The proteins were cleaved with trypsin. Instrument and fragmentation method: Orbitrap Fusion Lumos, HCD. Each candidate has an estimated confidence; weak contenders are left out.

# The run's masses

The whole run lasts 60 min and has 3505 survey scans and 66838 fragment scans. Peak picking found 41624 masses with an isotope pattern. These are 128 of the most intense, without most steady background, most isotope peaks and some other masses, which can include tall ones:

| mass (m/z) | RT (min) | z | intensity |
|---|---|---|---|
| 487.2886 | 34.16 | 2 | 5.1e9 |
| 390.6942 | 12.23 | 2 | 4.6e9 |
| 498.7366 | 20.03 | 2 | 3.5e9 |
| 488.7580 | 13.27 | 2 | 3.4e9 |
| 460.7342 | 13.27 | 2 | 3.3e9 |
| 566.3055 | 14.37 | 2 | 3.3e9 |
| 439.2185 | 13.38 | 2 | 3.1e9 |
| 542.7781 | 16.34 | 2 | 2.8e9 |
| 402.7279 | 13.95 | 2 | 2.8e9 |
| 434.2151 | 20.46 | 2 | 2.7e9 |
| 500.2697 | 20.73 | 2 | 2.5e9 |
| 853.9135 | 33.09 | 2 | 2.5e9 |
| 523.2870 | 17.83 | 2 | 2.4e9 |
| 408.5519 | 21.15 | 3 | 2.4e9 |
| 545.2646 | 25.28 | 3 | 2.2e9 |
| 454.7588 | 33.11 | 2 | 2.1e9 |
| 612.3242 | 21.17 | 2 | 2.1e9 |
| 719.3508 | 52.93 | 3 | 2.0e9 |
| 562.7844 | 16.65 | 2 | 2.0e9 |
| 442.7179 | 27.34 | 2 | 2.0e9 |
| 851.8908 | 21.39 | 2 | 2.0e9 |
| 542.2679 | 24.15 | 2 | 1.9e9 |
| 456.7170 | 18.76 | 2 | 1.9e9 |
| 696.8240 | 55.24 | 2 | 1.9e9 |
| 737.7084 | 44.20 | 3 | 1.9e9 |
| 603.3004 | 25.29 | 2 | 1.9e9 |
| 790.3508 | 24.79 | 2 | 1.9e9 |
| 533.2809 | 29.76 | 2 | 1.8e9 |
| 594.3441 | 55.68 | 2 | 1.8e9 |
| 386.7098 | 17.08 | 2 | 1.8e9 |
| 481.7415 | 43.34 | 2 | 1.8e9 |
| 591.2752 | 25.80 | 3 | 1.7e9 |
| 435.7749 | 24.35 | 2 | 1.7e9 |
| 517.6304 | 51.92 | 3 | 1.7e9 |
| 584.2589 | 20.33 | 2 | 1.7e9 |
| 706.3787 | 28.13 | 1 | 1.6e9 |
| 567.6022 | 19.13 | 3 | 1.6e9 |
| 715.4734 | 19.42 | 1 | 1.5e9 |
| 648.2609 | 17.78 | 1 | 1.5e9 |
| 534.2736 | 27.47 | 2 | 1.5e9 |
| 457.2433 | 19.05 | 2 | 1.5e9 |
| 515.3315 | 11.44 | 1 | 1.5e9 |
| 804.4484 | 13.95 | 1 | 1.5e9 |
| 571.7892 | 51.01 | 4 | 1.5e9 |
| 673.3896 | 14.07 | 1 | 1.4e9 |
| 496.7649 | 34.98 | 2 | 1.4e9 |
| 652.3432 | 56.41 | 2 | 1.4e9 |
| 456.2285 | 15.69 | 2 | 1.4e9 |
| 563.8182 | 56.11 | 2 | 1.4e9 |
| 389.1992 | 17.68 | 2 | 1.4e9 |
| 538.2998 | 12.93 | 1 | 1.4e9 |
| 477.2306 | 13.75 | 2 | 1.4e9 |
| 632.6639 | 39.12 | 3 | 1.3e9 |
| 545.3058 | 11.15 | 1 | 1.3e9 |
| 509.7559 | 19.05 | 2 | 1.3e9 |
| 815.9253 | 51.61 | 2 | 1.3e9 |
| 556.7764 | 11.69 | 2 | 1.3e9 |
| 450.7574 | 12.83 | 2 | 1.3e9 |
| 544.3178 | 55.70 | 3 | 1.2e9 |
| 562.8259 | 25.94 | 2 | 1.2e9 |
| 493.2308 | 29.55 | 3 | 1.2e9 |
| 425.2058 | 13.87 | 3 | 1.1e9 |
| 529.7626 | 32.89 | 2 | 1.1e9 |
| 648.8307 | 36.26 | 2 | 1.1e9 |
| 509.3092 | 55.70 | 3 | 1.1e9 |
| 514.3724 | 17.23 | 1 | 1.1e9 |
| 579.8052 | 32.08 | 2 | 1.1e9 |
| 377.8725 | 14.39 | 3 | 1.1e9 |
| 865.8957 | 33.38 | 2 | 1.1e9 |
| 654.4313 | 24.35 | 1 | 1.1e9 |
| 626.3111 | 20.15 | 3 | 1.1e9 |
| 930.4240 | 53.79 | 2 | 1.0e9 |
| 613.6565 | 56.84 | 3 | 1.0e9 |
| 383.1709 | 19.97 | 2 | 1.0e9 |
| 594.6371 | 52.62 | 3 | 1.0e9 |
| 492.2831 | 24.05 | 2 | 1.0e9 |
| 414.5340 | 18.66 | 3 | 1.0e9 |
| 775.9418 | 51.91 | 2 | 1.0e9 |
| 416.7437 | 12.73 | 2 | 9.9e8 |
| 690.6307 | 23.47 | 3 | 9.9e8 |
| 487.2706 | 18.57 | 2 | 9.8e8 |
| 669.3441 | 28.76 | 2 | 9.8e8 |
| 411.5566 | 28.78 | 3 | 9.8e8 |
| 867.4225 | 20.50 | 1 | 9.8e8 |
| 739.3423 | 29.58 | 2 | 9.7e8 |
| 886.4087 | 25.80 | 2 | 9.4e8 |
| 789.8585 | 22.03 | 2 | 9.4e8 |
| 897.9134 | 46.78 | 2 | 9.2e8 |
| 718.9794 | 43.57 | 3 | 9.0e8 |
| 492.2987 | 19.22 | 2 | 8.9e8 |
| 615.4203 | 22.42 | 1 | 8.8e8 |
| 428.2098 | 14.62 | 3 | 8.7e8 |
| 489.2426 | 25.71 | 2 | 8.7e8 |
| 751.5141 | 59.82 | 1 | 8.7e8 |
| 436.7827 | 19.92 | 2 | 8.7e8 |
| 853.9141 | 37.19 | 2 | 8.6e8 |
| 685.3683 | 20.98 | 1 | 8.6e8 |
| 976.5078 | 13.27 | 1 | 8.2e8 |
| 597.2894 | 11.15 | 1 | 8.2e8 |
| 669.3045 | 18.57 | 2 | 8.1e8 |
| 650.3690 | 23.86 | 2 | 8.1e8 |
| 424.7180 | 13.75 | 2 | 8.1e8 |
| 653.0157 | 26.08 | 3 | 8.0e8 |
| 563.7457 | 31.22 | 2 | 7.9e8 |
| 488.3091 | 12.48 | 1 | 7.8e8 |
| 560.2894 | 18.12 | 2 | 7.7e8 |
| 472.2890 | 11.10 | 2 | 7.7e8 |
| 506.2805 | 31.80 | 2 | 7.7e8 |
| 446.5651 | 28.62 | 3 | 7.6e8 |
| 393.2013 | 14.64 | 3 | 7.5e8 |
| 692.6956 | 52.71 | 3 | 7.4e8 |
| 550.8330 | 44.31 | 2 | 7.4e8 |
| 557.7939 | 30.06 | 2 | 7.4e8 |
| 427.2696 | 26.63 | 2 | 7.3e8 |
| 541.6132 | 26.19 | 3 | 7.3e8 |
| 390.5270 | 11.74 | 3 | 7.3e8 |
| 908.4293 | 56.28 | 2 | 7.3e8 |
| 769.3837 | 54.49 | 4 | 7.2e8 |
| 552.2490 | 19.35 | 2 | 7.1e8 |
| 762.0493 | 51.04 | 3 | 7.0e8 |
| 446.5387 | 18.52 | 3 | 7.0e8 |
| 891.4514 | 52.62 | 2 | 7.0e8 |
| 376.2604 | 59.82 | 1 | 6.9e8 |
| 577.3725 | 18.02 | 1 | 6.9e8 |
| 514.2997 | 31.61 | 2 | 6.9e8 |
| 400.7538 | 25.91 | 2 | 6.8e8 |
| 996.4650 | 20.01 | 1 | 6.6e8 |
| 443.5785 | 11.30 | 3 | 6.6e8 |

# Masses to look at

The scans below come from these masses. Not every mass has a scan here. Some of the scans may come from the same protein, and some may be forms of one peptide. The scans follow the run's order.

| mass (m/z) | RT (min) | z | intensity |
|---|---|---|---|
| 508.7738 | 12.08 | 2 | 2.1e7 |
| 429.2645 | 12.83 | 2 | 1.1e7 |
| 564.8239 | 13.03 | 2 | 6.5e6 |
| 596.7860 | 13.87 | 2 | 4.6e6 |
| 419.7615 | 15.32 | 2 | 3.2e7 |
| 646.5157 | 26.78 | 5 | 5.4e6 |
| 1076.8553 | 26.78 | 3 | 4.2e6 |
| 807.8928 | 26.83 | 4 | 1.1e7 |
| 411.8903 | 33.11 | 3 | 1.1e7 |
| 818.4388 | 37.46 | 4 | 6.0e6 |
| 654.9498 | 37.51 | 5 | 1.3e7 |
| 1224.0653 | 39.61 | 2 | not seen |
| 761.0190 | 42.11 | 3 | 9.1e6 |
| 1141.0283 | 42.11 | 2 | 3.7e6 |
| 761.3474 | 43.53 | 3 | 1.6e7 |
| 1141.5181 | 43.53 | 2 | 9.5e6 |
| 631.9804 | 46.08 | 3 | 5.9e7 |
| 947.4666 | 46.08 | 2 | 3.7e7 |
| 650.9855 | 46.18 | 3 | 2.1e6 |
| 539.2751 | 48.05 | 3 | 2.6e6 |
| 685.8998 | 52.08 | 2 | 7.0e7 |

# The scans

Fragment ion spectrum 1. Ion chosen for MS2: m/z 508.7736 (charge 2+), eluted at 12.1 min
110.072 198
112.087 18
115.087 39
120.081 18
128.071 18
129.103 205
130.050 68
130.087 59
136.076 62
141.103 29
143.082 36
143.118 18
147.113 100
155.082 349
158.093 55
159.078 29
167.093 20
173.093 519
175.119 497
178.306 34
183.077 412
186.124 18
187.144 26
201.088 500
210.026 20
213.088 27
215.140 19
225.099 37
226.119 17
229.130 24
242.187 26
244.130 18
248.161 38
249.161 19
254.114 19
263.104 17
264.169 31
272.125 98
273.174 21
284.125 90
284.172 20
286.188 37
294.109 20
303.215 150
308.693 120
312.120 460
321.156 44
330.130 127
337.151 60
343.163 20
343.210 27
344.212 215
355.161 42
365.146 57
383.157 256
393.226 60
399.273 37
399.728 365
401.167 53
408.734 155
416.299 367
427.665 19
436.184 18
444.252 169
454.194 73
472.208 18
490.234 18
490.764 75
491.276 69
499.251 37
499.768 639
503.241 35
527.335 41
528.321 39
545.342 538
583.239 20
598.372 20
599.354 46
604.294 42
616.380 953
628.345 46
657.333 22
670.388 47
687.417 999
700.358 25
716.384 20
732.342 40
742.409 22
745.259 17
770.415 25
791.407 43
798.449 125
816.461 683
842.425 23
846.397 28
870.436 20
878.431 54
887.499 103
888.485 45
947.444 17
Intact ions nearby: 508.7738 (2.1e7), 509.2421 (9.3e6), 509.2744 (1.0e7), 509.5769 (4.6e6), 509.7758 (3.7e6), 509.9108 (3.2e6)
Fragment ions:
* 112.087 = immonium R-17
* 115.087 = int. AA-28
* 143.082 = int. AA
* 158.093 = y1-17
* 173.093 = a2
* 175.119 = y1
* 183.077 = b2-18
* 201.088 = b2
* 242.187 = int. LK
* 254.114 = int. AEA-18
* 264.169 = y4-18^2+
* 272.125 = int. AEA
* 273.174 = y4^2+
* 286.188 = y2-17
* 303.215 = y2
* 308.693 = y5^2+
* 312.120 = b3-18
* 330.130 = b3
* 343.163 = int. AEAA
* 344.212 = y6^2+
* 383.157 = b4-18
* 399.273 = y3-17
* 399.728 = y7-18^2+
* 401.167 = b4
* 408.734 = y7^2+
* 416.299 = y3
* 444.252 = y8^2+
* 454.194 = b5-18
* 472.208 = b5
* 499.768 = parent-18^2+
* 527.335 = y4-18
* 528.321 = y4-17
* 545.342 = y4
* 583.239 = b6-18
* 598.372 = y5-18
* 599.354 = y5-17
* 616.380 = y5
* 670.388 = y6-17
* 687.417 = y6
* 798.449 = y7-18
* 816.461 = y7
* 842.425 = b8
* 887.499 = y8
First choice: EAEAAELKR
Confidence in the match: secure, 99%

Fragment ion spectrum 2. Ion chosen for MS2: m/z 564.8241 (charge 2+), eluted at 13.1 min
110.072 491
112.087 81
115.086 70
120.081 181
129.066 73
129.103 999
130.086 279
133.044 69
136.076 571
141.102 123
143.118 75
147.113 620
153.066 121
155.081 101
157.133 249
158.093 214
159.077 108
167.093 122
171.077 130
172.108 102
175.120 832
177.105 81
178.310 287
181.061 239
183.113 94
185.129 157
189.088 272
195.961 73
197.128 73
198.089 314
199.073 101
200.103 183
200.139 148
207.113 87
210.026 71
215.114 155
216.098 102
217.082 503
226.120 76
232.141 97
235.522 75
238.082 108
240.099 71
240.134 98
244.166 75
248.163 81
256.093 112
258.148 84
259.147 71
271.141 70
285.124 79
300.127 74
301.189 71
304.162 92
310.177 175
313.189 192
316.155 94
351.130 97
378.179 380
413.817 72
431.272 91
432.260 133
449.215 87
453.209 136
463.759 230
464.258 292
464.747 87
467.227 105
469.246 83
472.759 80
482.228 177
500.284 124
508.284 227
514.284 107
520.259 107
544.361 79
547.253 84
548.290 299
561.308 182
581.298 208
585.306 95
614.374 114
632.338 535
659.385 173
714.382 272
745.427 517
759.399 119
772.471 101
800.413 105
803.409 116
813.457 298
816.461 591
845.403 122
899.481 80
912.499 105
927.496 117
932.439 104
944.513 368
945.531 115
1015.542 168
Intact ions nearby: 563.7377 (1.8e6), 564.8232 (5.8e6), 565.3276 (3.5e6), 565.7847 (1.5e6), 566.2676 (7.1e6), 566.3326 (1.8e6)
Fragment ions:
* 112.087 = immonium R-17
* 157.133 = a2
* 158.093 = y1-17
* 175.120 = y1
* 185.129 = b2
* 271.141 = int. AQA
* 304.162 = y2
* 313.189 = b3
* 432.260 = y3
* 463.759 = y8-18^2+
* 469.246 = b9-17^2+
* 472.759 = y8^2+
* 508.284 = y9^2+
* 561.308 = y4
* 632.338 = y5
* 745.427 = y6
* 816.461 = y7
* 927.496 = y8-17
* 944.513 = y8
* 1015.542 = y9
First choice: LAQALAEKER
Confidence in the match: secure, 99%

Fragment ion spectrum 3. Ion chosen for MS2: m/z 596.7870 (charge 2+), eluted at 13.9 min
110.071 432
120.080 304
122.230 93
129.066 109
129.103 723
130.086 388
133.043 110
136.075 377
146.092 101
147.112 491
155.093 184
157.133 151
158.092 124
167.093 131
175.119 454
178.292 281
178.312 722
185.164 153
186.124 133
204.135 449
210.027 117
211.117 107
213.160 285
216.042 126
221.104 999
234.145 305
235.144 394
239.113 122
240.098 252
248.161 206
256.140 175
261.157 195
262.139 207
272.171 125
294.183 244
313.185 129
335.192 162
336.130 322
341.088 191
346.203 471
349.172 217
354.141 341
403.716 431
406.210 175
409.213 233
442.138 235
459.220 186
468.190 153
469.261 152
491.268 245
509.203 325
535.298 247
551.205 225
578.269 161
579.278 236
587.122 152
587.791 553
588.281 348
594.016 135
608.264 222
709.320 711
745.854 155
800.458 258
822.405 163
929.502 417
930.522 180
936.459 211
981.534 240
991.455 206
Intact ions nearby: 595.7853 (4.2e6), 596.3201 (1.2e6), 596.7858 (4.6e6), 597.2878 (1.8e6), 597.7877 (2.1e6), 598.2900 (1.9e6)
Fragment ions:
* 129.103 = y1-18
* 130.086 = y1-17
* 133.043 = immonium C(cam)
* 147.112 = y1
* 234.145 = y2
* 239.113 = b2-18
* 240.098 = b2-17
* 349.172 = y3
* 354.141 = b3-17
* 509.203 = y4
* 588.281 = parent-17^2+
* 608.264 = y5
* 709.320 = y6
* 822.405 = y7
* 936.459 = y8
First choice: QQNITVC[Carbamidomethyl]DSK
Confidence in the match: secure, 99%

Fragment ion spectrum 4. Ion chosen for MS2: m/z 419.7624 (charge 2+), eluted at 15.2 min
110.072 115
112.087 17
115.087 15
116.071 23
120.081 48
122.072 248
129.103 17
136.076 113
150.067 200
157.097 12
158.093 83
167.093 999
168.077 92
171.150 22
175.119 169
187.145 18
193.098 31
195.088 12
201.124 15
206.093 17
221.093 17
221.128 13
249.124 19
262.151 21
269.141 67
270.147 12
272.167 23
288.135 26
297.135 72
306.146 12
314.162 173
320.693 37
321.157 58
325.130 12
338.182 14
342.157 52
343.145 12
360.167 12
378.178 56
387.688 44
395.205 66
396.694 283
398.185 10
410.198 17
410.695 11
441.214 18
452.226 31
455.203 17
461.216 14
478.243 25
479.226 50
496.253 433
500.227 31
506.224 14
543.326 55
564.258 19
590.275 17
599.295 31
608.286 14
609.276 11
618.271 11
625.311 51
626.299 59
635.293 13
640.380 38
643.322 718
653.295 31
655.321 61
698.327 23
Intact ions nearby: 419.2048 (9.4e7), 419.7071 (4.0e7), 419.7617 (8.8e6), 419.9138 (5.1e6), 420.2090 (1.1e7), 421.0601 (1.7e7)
Fragment ions:
* 112.087 = immonium R-17
* 158.093 = y1-17
* 171.150 = a2
* 175.119 = y1
* 272.167 = y5^2+
* 320.693 = y6^2+
* 543.326 = y5
* 640.380 = y6
First choice: VVPPATVR
Confidence in the match: probable, 90%

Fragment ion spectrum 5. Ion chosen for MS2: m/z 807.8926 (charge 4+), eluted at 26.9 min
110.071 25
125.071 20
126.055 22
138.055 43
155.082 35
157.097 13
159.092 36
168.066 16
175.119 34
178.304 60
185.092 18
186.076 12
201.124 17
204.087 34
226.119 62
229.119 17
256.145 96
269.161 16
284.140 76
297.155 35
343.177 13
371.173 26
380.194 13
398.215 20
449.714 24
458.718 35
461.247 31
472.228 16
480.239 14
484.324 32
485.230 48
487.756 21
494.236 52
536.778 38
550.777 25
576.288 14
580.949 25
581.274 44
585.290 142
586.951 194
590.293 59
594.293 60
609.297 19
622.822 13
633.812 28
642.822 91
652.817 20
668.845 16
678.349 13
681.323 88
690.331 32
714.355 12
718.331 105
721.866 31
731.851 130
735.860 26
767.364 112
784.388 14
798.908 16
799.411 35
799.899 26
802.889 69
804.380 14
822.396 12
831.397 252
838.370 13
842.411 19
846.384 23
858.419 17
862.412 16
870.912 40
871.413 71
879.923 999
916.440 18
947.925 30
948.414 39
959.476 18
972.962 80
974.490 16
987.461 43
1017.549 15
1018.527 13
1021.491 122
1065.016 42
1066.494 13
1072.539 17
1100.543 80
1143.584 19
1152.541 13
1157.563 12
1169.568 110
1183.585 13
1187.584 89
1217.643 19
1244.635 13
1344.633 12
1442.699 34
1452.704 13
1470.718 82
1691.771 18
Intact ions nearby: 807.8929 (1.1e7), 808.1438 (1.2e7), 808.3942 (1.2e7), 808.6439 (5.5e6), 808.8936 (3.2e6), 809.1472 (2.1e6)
Fragment ions:
* 110.071 = immonium H
* 155.082 = int. PG
* 157.097 = int. SP-28
* 159.092 = immonium W
* 175.119 = y1
* 185.092 = int. SP
* 201.124 = a2
* 226.119 = int. PGA
* 229.119 = b2
* 256.145 = int. PW-28
* 284.140 = int. PW
* 297.155 = int. PGAA
* 371.173 = int. SPW
* 449.714 = b8-18^2+
* 458.718 = b8^2+
* 461.247 = y5
* 485.230 = b9-18^2+
* 487.756 = y9^2+
* 494.236 = b9^2+
* 550.777 = b10^2+
* 581.274 = b5
* 585.290 = b11-18^2+
* 586.951 = y19^3+
* 590.293 = y6
* 594.293 = b11^2+
* 609.297 = y12^2+
* 633.812 = b12-18^2+
* 642.822 = b12^2+
* 652.817 = y13^2+
* 681.323 = y14^2+
* 690.331 = b21^3+
* 718.331 = b6
* 731.851 = y15^2+
* 735.860 = b13^2+
* 767.364 = y16^2+
* 784.388 = b14^2+
* 802.889 = y17^2+
* 804.380 = b15-17^2+
* 822.396 = y18-18^2+
* 831.397 = y18^2+
* 870.912 = y19-18^2+
* 871.413 = y19-17^2+
* 879.923 = y19^2+
* 916.440 = b8
* 959.476 = a9
* 972.962 = y20^2+
* 974.490 = y9
* 987.461 = b9
* 1021.491 = y21^2+
* 1065.016 = y22^2+
* 1100.543 = b10
* 1169.568 = b11-18
* 1187.584 = b11
* 1344.633 = y14-17
* 1452.704 = b13-18
* 1470.718 = b13
First choice: VETHNHPTAISPWPGAATGSGGEIRDEGATGR
Confidence in the match: secure, 99%

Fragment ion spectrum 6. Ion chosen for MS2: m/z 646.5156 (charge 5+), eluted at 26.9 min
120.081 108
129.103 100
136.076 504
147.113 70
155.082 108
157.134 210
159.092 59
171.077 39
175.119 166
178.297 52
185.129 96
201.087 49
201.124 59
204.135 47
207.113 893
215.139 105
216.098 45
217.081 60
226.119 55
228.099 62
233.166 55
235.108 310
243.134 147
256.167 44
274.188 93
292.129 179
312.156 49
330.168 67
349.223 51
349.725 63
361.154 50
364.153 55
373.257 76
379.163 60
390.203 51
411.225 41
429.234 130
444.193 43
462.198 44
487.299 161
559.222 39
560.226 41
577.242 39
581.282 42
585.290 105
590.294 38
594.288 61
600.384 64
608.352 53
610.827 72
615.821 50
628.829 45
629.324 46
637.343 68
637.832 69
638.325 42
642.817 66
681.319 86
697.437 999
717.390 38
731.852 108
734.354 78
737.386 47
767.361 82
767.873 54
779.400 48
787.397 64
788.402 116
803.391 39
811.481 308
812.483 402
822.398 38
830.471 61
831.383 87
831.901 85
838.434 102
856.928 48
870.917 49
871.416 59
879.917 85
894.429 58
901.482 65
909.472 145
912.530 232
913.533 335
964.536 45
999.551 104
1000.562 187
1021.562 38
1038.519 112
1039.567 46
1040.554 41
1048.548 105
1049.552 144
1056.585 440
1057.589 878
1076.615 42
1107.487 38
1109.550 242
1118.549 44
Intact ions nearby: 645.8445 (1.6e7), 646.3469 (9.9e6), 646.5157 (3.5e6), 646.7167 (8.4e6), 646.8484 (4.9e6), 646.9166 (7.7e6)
The same neutral mass as scan 5, in a different charge state and at about the same time. Shared peaks include that scan's b12^2+, y1, y6, y14^2+, y15^2+, y16^2+, y18^2+ and y19^2+.
Fragment ions:
* 159.092 = immonium W
* 175.119 = y1
* 201.124 = a2
* 312.156 = b3-18
* 330.168 = b3
* 585.290 = b11-18^2+
* 590.294 = y6
* 594.288 = b11^2+
* 642.817 = b12^2+
* 681.319 = y14^2+
* 731.852 = y15^2+
* 767.361 = y16^2+
* 822.398 = y18-18^2+
* 831.383 = y18^2+
* 870.917 = y19-18^2+
* 871.416 = y19-17^2+
* 879.917 = y19^2+
First choice: VETHNHPTAISPWPGAATGSGGEIRDEGATGR
Confidence in the match: probable, 90%
Probable co-eluting peptide: AYGSTNPINVVR/2 at m/z 645.84, with b2 235.108, y2 274.188, b3 292.129, y3 373.257, y4 487.299, y5 600.384, y6 697.437, y9 999.551

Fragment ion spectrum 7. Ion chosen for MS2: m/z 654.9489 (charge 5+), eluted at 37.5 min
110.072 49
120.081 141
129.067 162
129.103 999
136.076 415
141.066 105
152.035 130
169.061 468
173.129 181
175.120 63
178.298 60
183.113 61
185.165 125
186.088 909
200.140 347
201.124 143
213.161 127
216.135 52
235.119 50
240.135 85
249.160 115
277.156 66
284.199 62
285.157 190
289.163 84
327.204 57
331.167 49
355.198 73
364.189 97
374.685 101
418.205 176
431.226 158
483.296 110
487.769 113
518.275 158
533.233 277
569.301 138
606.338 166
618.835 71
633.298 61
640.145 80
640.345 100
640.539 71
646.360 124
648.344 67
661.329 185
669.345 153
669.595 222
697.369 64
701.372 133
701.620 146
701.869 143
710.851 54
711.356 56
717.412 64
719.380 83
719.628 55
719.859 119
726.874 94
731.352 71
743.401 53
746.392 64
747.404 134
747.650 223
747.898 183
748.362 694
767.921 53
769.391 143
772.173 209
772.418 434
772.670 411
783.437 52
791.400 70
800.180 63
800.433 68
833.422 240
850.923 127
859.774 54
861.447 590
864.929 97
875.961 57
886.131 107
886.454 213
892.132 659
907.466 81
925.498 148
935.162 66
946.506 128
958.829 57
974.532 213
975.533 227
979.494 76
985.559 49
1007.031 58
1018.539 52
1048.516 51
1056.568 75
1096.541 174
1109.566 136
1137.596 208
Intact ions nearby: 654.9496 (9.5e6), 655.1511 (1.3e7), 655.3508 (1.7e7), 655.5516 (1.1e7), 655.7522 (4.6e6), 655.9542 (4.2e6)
Fragment ions: no ion series assigned
First choice: not identified

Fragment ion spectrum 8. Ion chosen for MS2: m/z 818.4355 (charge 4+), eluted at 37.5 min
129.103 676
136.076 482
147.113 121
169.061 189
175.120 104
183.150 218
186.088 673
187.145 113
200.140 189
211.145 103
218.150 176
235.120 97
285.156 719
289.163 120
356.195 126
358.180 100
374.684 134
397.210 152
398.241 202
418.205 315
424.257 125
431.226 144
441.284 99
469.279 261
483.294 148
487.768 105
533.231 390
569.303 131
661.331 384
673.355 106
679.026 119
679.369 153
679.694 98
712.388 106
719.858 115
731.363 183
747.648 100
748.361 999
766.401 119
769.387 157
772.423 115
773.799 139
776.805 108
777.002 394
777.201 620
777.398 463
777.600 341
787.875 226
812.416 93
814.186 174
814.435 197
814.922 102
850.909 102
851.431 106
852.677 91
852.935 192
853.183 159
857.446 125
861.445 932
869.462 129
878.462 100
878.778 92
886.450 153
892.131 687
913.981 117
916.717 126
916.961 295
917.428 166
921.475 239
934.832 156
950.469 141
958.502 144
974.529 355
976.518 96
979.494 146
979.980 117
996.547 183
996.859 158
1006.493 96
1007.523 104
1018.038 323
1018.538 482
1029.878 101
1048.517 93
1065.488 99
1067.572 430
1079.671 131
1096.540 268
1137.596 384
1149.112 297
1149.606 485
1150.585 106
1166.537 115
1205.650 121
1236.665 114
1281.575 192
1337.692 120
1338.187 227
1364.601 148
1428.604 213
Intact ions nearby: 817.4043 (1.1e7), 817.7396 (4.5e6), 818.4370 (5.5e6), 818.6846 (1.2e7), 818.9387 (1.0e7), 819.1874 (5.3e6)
Fragment ions: no ion series assigned
First choice: no peptide assigned

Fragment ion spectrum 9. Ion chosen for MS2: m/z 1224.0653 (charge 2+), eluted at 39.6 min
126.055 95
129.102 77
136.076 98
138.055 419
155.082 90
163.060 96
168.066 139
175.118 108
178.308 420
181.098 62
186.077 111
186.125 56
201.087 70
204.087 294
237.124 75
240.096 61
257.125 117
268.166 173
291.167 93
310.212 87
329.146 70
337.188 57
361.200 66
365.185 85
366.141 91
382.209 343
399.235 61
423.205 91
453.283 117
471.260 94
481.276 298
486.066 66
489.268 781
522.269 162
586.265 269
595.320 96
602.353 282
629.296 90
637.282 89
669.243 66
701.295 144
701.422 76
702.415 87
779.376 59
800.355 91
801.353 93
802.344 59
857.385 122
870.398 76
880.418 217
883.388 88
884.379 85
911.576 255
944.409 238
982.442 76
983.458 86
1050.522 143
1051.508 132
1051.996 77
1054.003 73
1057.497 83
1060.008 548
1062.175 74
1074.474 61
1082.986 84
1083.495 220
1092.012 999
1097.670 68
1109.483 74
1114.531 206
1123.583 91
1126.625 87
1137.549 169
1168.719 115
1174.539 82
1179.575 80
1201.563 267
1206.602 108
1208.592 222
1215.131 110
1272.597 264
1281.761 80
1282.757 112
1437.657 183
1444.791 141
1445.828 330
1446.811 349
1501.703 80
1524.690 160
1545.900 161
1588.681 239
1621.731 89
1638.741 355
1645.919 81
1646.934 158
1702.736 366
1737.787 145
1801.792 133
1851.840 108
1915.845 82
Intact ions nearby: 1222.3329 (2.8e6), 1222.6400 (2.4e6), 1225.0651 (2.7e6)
Fragment ions:
* 136.076 = immonium Y
* 175.118 = y1
* 237.124 = a2
* 268.166 = int. PGL
* 382.209 = int. PGLN
* 423.205 = y3
* 481.276 = int. PGLNV
* 522.269 = y4-64
* 586.265 = y4
* 595.320 = int. PGLNVN
* 629.296 = b6-17
* 701.295 = y5
* 800.355 = y6
* 801.353 = y6 M+1
* 857.385 = y7
* 880.418 = y8-64
* 944.409 = y8
* 1050.522 = y10-64
* 1057.497 = y9
* 1060.008 = y21-64^2+
* 1082.986 = y21-18^2+
* 1083.495 = y21-17^2+
* 1092.012 = y21^2+
* 1114.531 = y10
* 1137.549 = y11-64
* 1201.563 = y11
* 1208.592 = y12-64
* 1272.597 = y12
* 1437.657 = y14-64
* 1524.690 = y15-64
* 1588.681 = y15
* 1638.741 = y16-64
* 1702.736 = y16
* 1801.792 = y17
* 1851.840 = y18-64
* 1915.845 = y18
First choice: YTPGLNVNSNDASGLSGVDYTM[Oxidation]R
Confidence in the match: secure, 99%

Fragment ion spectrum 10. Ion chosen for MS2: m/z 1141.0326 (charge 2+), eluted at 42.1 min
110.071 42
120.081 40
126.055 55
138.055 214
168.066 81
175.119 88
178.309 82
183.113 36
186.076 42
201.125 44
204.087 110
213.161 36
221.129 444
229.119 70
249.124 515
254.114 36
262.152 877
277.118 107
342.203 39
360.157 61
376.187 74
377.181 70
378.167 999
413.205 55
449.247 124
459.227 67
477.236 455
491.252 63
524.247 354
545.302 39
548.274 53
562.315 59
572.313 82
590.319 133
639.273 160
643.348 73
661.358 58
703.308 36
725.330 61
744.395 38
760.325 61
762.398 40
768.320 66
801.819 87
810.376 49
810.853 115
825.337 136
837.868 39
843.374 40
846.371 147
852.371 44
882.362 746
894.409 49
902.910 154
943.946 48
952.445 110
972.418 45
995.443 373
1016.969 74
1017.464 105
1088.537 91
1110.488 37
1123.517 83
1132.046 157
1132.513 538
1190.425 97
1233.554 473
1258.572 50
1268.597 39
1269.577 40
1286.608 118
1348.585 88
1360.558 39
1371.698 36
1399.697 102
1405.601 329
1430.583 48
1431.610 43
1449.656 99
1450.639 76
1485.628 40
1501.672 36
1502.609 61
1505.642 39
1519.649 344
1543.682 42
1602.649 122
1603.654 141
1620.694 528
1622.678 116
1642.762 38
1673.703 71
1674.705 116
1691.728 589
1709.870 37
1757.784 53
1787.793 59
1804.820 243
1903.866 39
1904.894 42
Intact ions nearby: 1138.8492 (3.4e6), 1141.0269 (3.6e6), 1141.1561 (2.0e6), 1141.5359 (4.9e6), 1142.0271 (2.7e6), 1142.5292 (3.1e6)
Fragment ions:
* 110.071 = immonium H
* 120.081 = immonium F
* 175.119 = y1
* 201.125 = int. EV-28
* 213.161 = int. VL
* 221.129 = a2
* 229.119 = int. EV
* 249.124 = b2
* 262.152 = y2
* 277.118 = int. FE
* 342.203 = int. EVL
* 360.157 = b3-18
* 376.187 = int. FEV
* 377.181 = y3
* 378.167 = b3
* 459.227 = b4-18
* 477.236 = b4
* 524.247 = y4
* 572.313 = b5-18
* 590.319 = b5
* 639.273 = y5
* 643.348 = b6-18
* 661.358 = b6
* 703.308 = y13^2+
* 744.395 = b7-18
* 760.325 = y14^2+
* 762.398 = b7
* 768.320 = y6
* 810.853 = y15^2+
* 825.337 = y7
* 837.868 = y16-17^2+
* 846.371 = y16^2+
* 882.362 = y8
* 894.409 = y17-17^2+
* 902.910 = y17^2+
* 943.946 = b18-18^2+
* 952.445 = y18^2+
* 995.443 = y9
* 1016.969 = y19^2+
* 1017.464 = y19^2+ M+1
* 1132.513 = y10
* 1233.554 = y11
* 1268.597 = b12-18
* 1269.577 = b12-17
* 1286.608 = b12
* 1348.585 = y12
* 1371.698 = a13
* 1399.697 = b13
* 1405.601 = y13
* 1502.609 = y14-17
* 1519.649 = y14
* 1603.654 = y15-17
* 1620.694 = y15
* 1642.762 = b16
* 1673.703 = y16-18
* 1674.705 = y16-17
* 1691.728 = y16
* 1757.784 = b17
* 1787.793 = y17-17
* 1804.820 = y17
* 1903.866 = y18
* 1904.894 = b18
First choice: TFEVLATNGDTHLGGEDFDSR
Confidence in the match: probable, 90%

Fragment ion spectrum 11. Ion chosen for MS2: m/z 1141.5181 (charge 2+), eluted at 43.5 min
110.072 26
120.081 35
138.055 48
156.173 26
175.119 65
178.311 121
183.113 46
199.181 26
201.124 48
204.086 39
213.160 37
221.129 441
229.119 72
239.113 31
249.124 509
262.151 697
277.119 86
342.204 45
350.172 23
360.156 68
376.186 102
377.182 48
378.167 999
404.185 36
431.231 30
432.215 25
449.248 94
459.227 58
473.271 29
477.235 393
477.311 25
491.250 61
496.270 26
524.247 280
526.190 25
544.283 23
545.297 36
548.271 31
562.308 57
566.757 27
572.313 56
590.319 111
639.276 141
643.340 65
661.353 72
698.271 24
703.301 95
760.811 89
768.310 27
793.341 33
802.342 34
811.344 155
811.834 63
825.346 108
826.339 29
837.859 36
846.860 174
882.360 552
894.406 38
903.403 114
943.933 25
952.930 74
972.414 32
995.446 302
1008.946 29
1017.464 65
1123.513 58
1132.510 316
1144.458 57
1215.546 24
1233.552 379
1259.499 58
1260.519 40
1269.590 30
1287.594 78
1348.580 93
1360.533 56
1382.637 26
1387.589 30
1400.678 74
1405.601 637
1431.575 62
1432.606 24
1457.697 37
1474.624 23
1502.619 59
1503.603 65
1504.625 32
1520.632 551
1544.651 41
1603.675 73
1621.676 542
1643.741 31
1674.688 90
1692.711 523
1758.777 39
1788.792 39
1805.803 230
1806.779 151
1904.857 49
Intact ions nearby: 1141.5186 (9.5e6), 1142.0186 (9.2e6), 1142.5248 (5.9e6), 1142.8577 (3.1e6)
Against scan 10, the neutral mass is about 0.97 Da heavier. Shared peaks include that scan's y7, y8, y9, y10, y11, y12, y13 and y13^2+. Shifted by that mass: scan 10's b12 to 1287.594, b13 to 1400.678, b16 to 1643.741, b17 to 1758.777, y14 to 1520.632.
Fragment ions:
* 110.072 = immonium H
* 120.081 = immonium F
* 175.119 = y1
* 201.124 = int. EV-28
* 213.160 = int. VL
* 221.129 = a2
* 229.119 = int. EV
* 239.113 = int. TH
* 249.124 = b2
* 262.151 = y2
* 277.119 = int. FE
* 342.204 = int. EVL
* 350.172 = a3
* 360.156 = b3-18
* 376.186 = int. FEV
* 377.182 = y3
* 378.167 = b3
* 459.227 = b4-18
* 477.235 = b4
* 524.247 = y4
* 566.757 = y10^2+
* 572.313 = b5-18
* 590.319 = b5
* 639.276 = y5
* 643.340 = b6-18
* 661.353 = b6
* 703.301 = y13^2+
* 760.811 = y14^2+
* 768.310 = y6
* 802.342 = y15-18^2+
* 811.344 = y15^2+
* 825.346 = y7
* 837.859 = y16-18^2+
* 846.860 = y16^2+
* 882.360 = y8
* 894.406 = y17-18^2+
* 903.403 = y17^2+
* 943.933 = y18-18^2+
* 952.930 = y18^2+
* 995.446 = y9
* 1008.946 = y19-17^2+
* 1017.464 = y19^2+
* 1132.510 = y10
* 1215.546 = y11-18
* 1233.552 = y11
* 1269.590 = b12-18
* 1287.594 = b12
* 1348.580 = y12
* 1387.589 = y13-18
* 1400.678 = b13
* 1405.601 = y13
* 1457.697 = b14
* 1502.619 = y14-18
* 1503.603 = y14-17
* 1520.632 = y14
* 1603.675 = y15-18
* 1621.676 = y15
* 1643.741 = b16
* 1674.688 = y16-18
* 1692.711 = y16
* 1758.777 = b17
* 1788.792 = y17-17
* 1805.803 = y17
* 1904.857 = y18
First choice: TFEVLATN[Deamidated]GDTHLGGEDFDSR
Confidence in the match: secure, 99%

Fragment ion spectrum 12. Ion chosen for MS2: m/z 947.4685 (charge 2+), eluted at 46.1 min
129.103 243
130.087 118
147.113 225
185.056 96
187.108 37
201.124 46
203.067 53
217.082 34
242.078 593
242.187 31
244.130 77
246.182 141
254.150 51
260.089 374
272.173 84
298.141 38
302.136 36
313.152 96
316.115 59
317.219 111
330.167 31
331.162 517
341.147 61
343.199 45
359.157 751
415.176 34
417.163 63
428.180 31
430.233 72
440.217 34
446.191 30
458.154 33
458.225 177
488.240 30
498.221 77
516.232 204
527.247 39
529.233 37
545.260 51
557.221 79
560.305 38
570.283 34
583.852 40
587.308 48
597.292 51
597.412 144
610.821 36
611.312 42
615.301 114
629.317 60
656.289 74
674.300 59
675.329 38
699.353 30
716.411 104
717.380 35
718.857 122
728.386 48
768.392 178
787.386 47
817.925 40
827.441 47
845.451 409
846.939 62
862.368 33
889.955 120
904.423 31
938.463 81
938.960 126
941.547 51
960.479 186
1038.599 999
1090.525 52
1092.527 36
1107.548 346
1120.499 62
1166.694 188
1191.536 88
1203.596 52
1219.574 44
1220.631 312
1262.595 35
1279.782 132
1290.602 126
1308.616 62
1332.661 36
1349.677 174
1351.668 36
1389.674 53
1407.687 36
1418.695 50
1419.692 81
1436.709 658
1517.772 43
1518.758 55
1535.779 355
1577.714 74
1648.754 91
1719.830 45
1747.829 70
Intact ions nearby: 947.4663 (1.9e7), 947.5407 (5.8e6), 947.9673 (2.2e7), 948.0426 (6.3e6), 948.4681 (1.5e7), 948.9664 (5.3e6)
Fragment ions:
* 129.103 = y1-18
* 130.087 = y1-17
* 147.113 = y1
* 185.056 = b2-18
* 187.108 = int. VS
* 203.067 = b2
* 217.082 = int. SE
* 242.078 = b3-18
* 244.130 = int. SGV
* 246.182 = y2
* 260.089 = b3
* 317.219 = y3
* 330.167 = int. SEL
* 331.162 = a4
* 341.147 = b4-18
* 343.199 = int. SGVV
* 359.157 = b4
* 430.233 = a5
* 440.217 = b5-18
* 458.225 = b5
* 527.247 = b6-18
* 545.260 = b6
* 560.305 = y5
* 610.821 = y10^2+
* 656.289 = b7-18
* 674.300 = b7
* 716.411 = y6
* 718.857 = y12^2+
* 768.392 = y13^2+
* 787.386 = b8
* 817.925 = y14^2+
* 827.441 = y7-18
* 845.451 = y7
* 889.955 = y16^2+
* 938.463 = parent-18^2+
* 938.960 = parent-17^2+
* 960.479 = y8
* 1090.525 = y9-17
* 1107.548 = y9
* 1203.596 = y10-17
* 1220.631 = y10
* 1349.677 = y11
* 1418.695 = y12-18
* 1419.692 = y12-17
* 1436.709 = y12
* 1517.772 = y13-18
* 1518.758 = y13-17
* 1535.779 = y13
* 1577.714 = b14
* 1648.754 = b15
* 1719.830 = a16
* 1747.829 = b16
First choice: DSGVVSELFDERNEAVK
Confidence in the match: secure, 99%

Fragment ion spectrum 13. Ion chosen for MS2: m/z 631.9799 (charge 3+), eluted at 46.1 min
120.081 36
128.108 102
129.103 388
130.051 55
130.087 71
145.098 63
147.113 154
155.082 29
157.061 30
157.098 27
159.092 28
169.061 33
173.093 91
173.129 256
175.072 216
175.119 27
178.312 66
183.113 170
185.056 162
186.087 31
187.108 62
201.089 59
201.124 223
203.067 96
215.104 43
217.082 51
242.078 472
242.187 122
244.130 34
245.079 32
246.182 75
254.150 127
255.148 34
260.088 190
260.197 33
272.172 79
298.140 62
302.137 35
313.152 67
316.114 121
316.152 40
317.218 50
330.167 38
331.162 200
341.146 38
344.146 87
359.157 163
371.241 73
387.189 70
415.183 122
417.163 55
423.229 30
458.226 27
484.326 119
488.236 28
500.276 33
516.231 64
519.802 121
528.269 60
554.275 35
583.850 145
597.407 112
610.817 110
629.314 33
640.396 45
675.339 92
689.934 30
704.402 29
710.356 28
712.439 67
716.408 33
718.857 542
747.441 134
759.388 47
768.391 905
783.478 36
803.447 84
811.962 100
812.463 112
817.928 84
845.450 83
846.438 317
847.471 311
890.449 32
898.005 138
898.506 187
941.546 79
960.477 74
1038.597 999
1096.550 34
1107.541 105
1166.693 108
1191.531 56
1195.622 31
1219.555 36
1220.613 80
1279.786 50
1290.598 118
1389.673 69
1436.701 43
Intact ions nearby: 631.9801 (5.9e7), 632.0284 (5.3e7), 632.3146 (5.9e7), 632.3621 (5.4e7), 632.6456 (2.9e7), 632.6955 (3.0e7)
Same neutral mass as scan 12, at another charge and at about the same time. Recurring here: that scan's y7, y8, y9, y10^2+, y12, y12^2+, y13^2+ and y14^2+.
Fragment ions:
* 120.081 = immonium F
* 129.103 = y1-18
* 130.087 = y1-17
* 147.113 = y1
* 175.072 = a2
* 185.056 = b2-18
* 203.067 = b2
* 242.078 = b3-18
* 244.130 = int. SGV
* 246.182 = y2
* 260.088 = b3
* 298.140 = int. VSE-18
* 316.152 = int. VSE
* 317.218 = y3
* 330.167 = int. SEL
* 331.162 = a4
* 341.146 = b4-18
* 359.157 = b4
* 423.229 = y7^2+
* 458.226 = b5
* 554.275 = y9^2+
* 610.817 = y10^2+
* 675.339 = y11^2+
* 716.408 = y6
* 718.857 = y12^2+
* 759.388 = y13-18^2+
* 768.391 = y13^2+
* 817.928 = y14^2+
* 845.450 = y7
* 846.438 = y15^2+
* 960.477 = y8
* 1107.541 = y9
* 1436.701 = y12
First choice: DSGVVSELFDERNEAVK
Confidence in the match: secure, 99%

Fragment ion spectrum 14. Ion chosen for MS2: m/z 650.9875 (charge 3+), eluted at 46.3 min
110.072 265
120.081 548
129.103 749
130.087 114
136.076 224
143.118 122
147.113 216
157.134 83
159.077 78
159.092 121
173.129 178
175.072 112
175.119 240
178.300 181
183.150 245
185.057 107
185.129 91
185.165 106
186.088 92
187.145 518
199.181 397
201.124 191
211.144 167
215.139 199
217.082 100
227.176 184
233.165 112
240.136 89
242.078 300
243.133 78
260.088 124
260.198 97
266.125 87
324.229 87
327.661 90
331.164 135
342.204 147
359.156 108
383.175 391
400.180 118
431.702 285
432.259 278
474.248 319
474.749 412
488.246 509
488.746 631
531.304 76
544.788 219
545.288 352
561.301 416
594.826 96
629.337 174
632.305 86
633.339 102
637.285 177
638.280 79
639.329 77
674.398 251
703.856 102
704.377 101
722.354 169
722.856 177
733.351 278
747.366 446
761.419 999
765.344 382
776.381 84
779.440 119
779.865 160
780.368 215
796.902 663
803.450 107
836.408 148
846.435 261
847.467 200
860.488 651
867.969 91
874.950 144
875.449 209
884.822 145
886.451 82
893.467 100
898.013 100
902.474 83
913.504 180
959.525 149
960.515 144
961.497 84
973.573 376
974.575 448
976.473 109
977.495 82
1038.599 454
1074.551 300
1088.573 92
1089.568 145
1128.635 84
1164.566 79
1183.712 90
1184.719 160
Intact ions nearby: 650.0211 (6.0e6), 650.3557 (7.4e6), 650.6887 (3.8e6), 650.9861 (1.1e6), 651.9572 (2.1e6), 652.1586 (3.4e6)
Fragment ions:
* 120.081 = immonium F
* 129.103 = y1-18
* 130.087 = y1-17
* 147.113 = y1
* 175.072 = a2
* 185.057 = b2-18
* 242.078 = b3-18
* 260.088 = b3
* 331.164 = a4
* 359.156 = b4
* 639.329 = y10^2+
* 703.856 = y11^2+
* 747.366 = y12^2+
* 796.902 = y13^2+
* 846.435 = y14^2+
* 874.950 = y15^2+
* 875.449 = y15^2+ M+1
* 902.474 = y7
* 1164.566 = y9
First choice: DSGVVSELFDERNE[Carbamidomethyl]AVK
Confidence in the match: outside chance, 35%
Close rivals: DSGVVSELFDE[Carbamidomethyl]RNEAVK - outside chance, 30%; DSGVVSELFD[Carbamidomethyl]ERNEAVK - outside chance, 5%

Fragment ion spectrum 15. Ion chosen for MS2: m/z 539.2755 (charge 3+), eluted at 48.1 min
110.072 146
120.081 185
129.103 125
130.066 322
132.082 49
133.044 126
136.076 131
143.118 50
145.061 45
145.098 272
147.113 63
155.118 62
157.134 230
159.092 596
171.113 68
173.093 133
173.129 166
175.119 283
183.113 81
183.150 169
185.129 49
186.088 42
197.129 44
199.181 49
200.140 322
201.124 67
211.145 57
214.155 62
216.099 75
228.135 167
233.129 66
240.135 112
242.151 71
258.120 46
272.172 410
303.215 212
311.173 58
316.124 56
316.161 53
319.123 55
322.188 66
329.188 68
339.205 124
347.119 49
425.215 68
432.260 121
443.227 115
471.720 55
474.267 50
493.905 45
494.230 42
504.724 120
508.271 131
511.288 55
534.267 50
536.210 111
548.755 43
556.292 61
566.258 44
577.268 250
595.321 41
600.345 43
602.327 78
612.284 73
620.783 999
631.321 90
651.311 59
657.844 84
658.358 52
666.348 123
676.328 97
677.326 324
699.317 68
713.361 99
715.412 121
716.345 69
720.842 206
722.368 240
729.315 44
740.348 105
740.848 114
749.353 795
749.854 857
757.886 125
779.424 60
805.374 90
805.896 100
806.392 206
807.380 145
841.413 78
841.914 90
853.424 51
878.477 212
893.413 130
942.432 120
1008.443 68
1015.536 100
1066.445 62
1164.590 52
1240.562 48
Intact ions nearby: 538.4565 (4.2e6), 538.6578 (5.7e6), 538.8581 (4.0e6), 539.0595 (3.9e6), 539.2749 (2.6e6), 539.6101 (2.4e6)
Fragment ions:
* 110.072 = immonium H
* 136.076 = immonium Y
* 145.098 = a2
* 173.093 = b2
* 175.119 = y1
* 474.267 = y4
* 508.271 = y8^2+
* 602.327 = y5
* 657.844 = y11^2+
* 713.361 = y12-18^2+
* 715.412 = y6
* 722.368 = y12^2+
* 757.886 = y13^2+
* 878.477 = y7
* 1015.536 = y8
First choice: TAEDALHYLQLADR
Confidence in the match: secure, 99%

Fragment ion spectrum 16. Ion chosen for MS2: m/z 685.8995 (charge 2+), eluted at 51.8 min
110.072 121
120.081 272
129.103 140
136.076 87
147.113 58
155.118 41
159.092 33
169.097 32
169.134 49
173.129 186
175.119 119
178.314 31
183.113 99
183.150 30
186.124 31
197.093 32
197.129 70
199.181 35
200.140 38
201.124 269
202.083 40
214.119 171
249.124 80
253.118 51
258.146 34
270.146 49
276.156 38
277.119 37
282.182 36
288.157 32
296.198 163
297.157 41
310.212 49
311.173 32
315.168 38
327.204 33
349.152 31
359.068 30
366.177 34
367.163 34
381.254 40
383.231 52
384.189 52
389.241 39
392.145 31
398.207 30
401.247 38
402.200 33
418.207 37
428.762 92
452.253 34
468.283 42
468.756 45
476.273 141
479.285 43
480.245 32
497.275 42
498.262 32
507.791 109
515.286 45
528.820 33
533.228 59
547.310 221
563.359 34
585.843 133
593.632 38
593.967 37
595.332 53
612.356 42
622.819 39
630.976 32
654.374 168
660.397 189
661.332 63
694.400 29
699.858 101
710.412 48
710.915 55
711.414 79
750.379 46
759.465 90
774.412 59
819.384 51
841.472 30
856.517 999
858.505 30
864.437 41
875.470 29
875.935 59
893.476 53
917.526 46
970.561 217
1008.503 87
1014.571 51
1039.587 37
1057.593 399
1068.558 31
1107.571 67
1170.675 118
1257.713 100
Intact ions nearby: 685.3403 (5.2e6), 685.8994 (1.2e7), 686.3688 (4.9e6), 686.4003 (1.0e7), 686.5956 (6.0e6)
Fragment ions:
* 129.103 = y1-18
* 147.113 = y1
* 169.134 = int. PV-28
* 173.129 = a2
* 183.113 = b2-18
* 197.129 = int. PV
* 201.124 = b2
* 202.083 = int. SN
* 258.146 = y2-18
* 270.146 = int. SLS-18
* 276.156 = y2
* 288.157 = int. SLS
* 296.198 = b3-18
* 297.157 = int. LSN-18
* 310.212 = int. PVI
* 311.173 = int. NPV
* 315.168 = int. LSN
* 381.254 = int. PVIA
* 383.231 = b4-18
* 389.241 = y3
* 398.207 = int. SNPV
* 402.200 = int. SLSN
* 428.762 = y8^2+
* 468.283 = int. PVIAS
* 476.273 = y4
* 497.275 = b5-18
* 498.262 = b5-17
* 515.286 = b5
* 547.310 = y5
* 585.843 = y11^2+
* 660.397 = y6
* 711.414 = b7
* 759.465 = y7
* 856.517 = y8
* 970.561 = y9
* 1039.587 = y10-18
* 1057.593 = y10
* 1170.675 = y11
* 1257.713 = y12
First choice: LSLSNPVIASLEK
Confidence in the match: secure, 99%
Probable co-eluting peptide: VNLIDTPGHVDFTLEVER/3 at m/z 685.36, with y1 175.119, b2 214.119, b3 327.204, y7 893.476, y8 1008.503, y9 1107.571

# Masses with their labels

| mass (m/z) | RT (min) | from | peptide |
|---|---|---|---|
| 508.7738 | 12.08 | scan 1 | EAEAAELKR |
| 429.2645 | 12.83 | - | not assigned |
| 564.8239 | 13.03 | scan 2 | LAQALAEKER |
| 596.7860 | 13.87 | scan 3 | QQNITVC[Carbamidomethyl]DSK |
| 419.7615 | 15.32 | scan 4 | VVPPATVR |
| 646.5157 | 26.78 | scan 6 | VETHNHPTAISPWPGAATGSGGEIRDEGATGR |
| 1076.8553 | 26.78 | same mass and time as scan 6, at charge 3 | VETHNHPTAISPWPGAATGSGGEIRDEGATGR |
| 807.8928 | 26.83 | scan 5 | VETHNHPTAISPWPGAATGSGGEIRDEGATGR |
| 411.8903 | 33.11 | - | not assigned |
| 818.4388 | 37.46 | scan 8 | not assigned |
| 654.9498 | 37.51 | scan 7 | not assigned |
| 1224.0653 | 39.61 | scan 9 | YTPGLNVNSNDASGLSGVDYTM[Oxidation]R |
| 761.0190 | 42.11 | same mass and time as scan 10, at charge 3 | TFEVLATNGDTHLGGEDFDSR |
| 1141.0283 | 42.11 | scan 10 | TFEVLATNGDTHLGGEDFDSR |
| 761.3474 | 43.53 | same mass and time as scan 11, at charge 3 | TFEVLATN[Deamidated]GDTHLGGEDFDSR |
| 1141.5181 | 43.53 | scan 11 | TFEVLATN[Deamidated]GDTHLGGEDFDSR |
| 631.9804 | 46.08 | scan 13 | DSGVVSELFDERNEAVK |
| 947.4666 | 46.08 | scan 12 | DSGVVSELFDERNEAVK |
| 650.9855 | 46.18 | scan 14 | DSGVVSELFDERNE[Carbamidomethyl]AVK (only a guess) |
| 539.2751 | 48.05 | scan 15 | TAEDALHYLQLADR |
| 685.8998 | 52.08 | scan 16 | LSLSNPVIASLEK |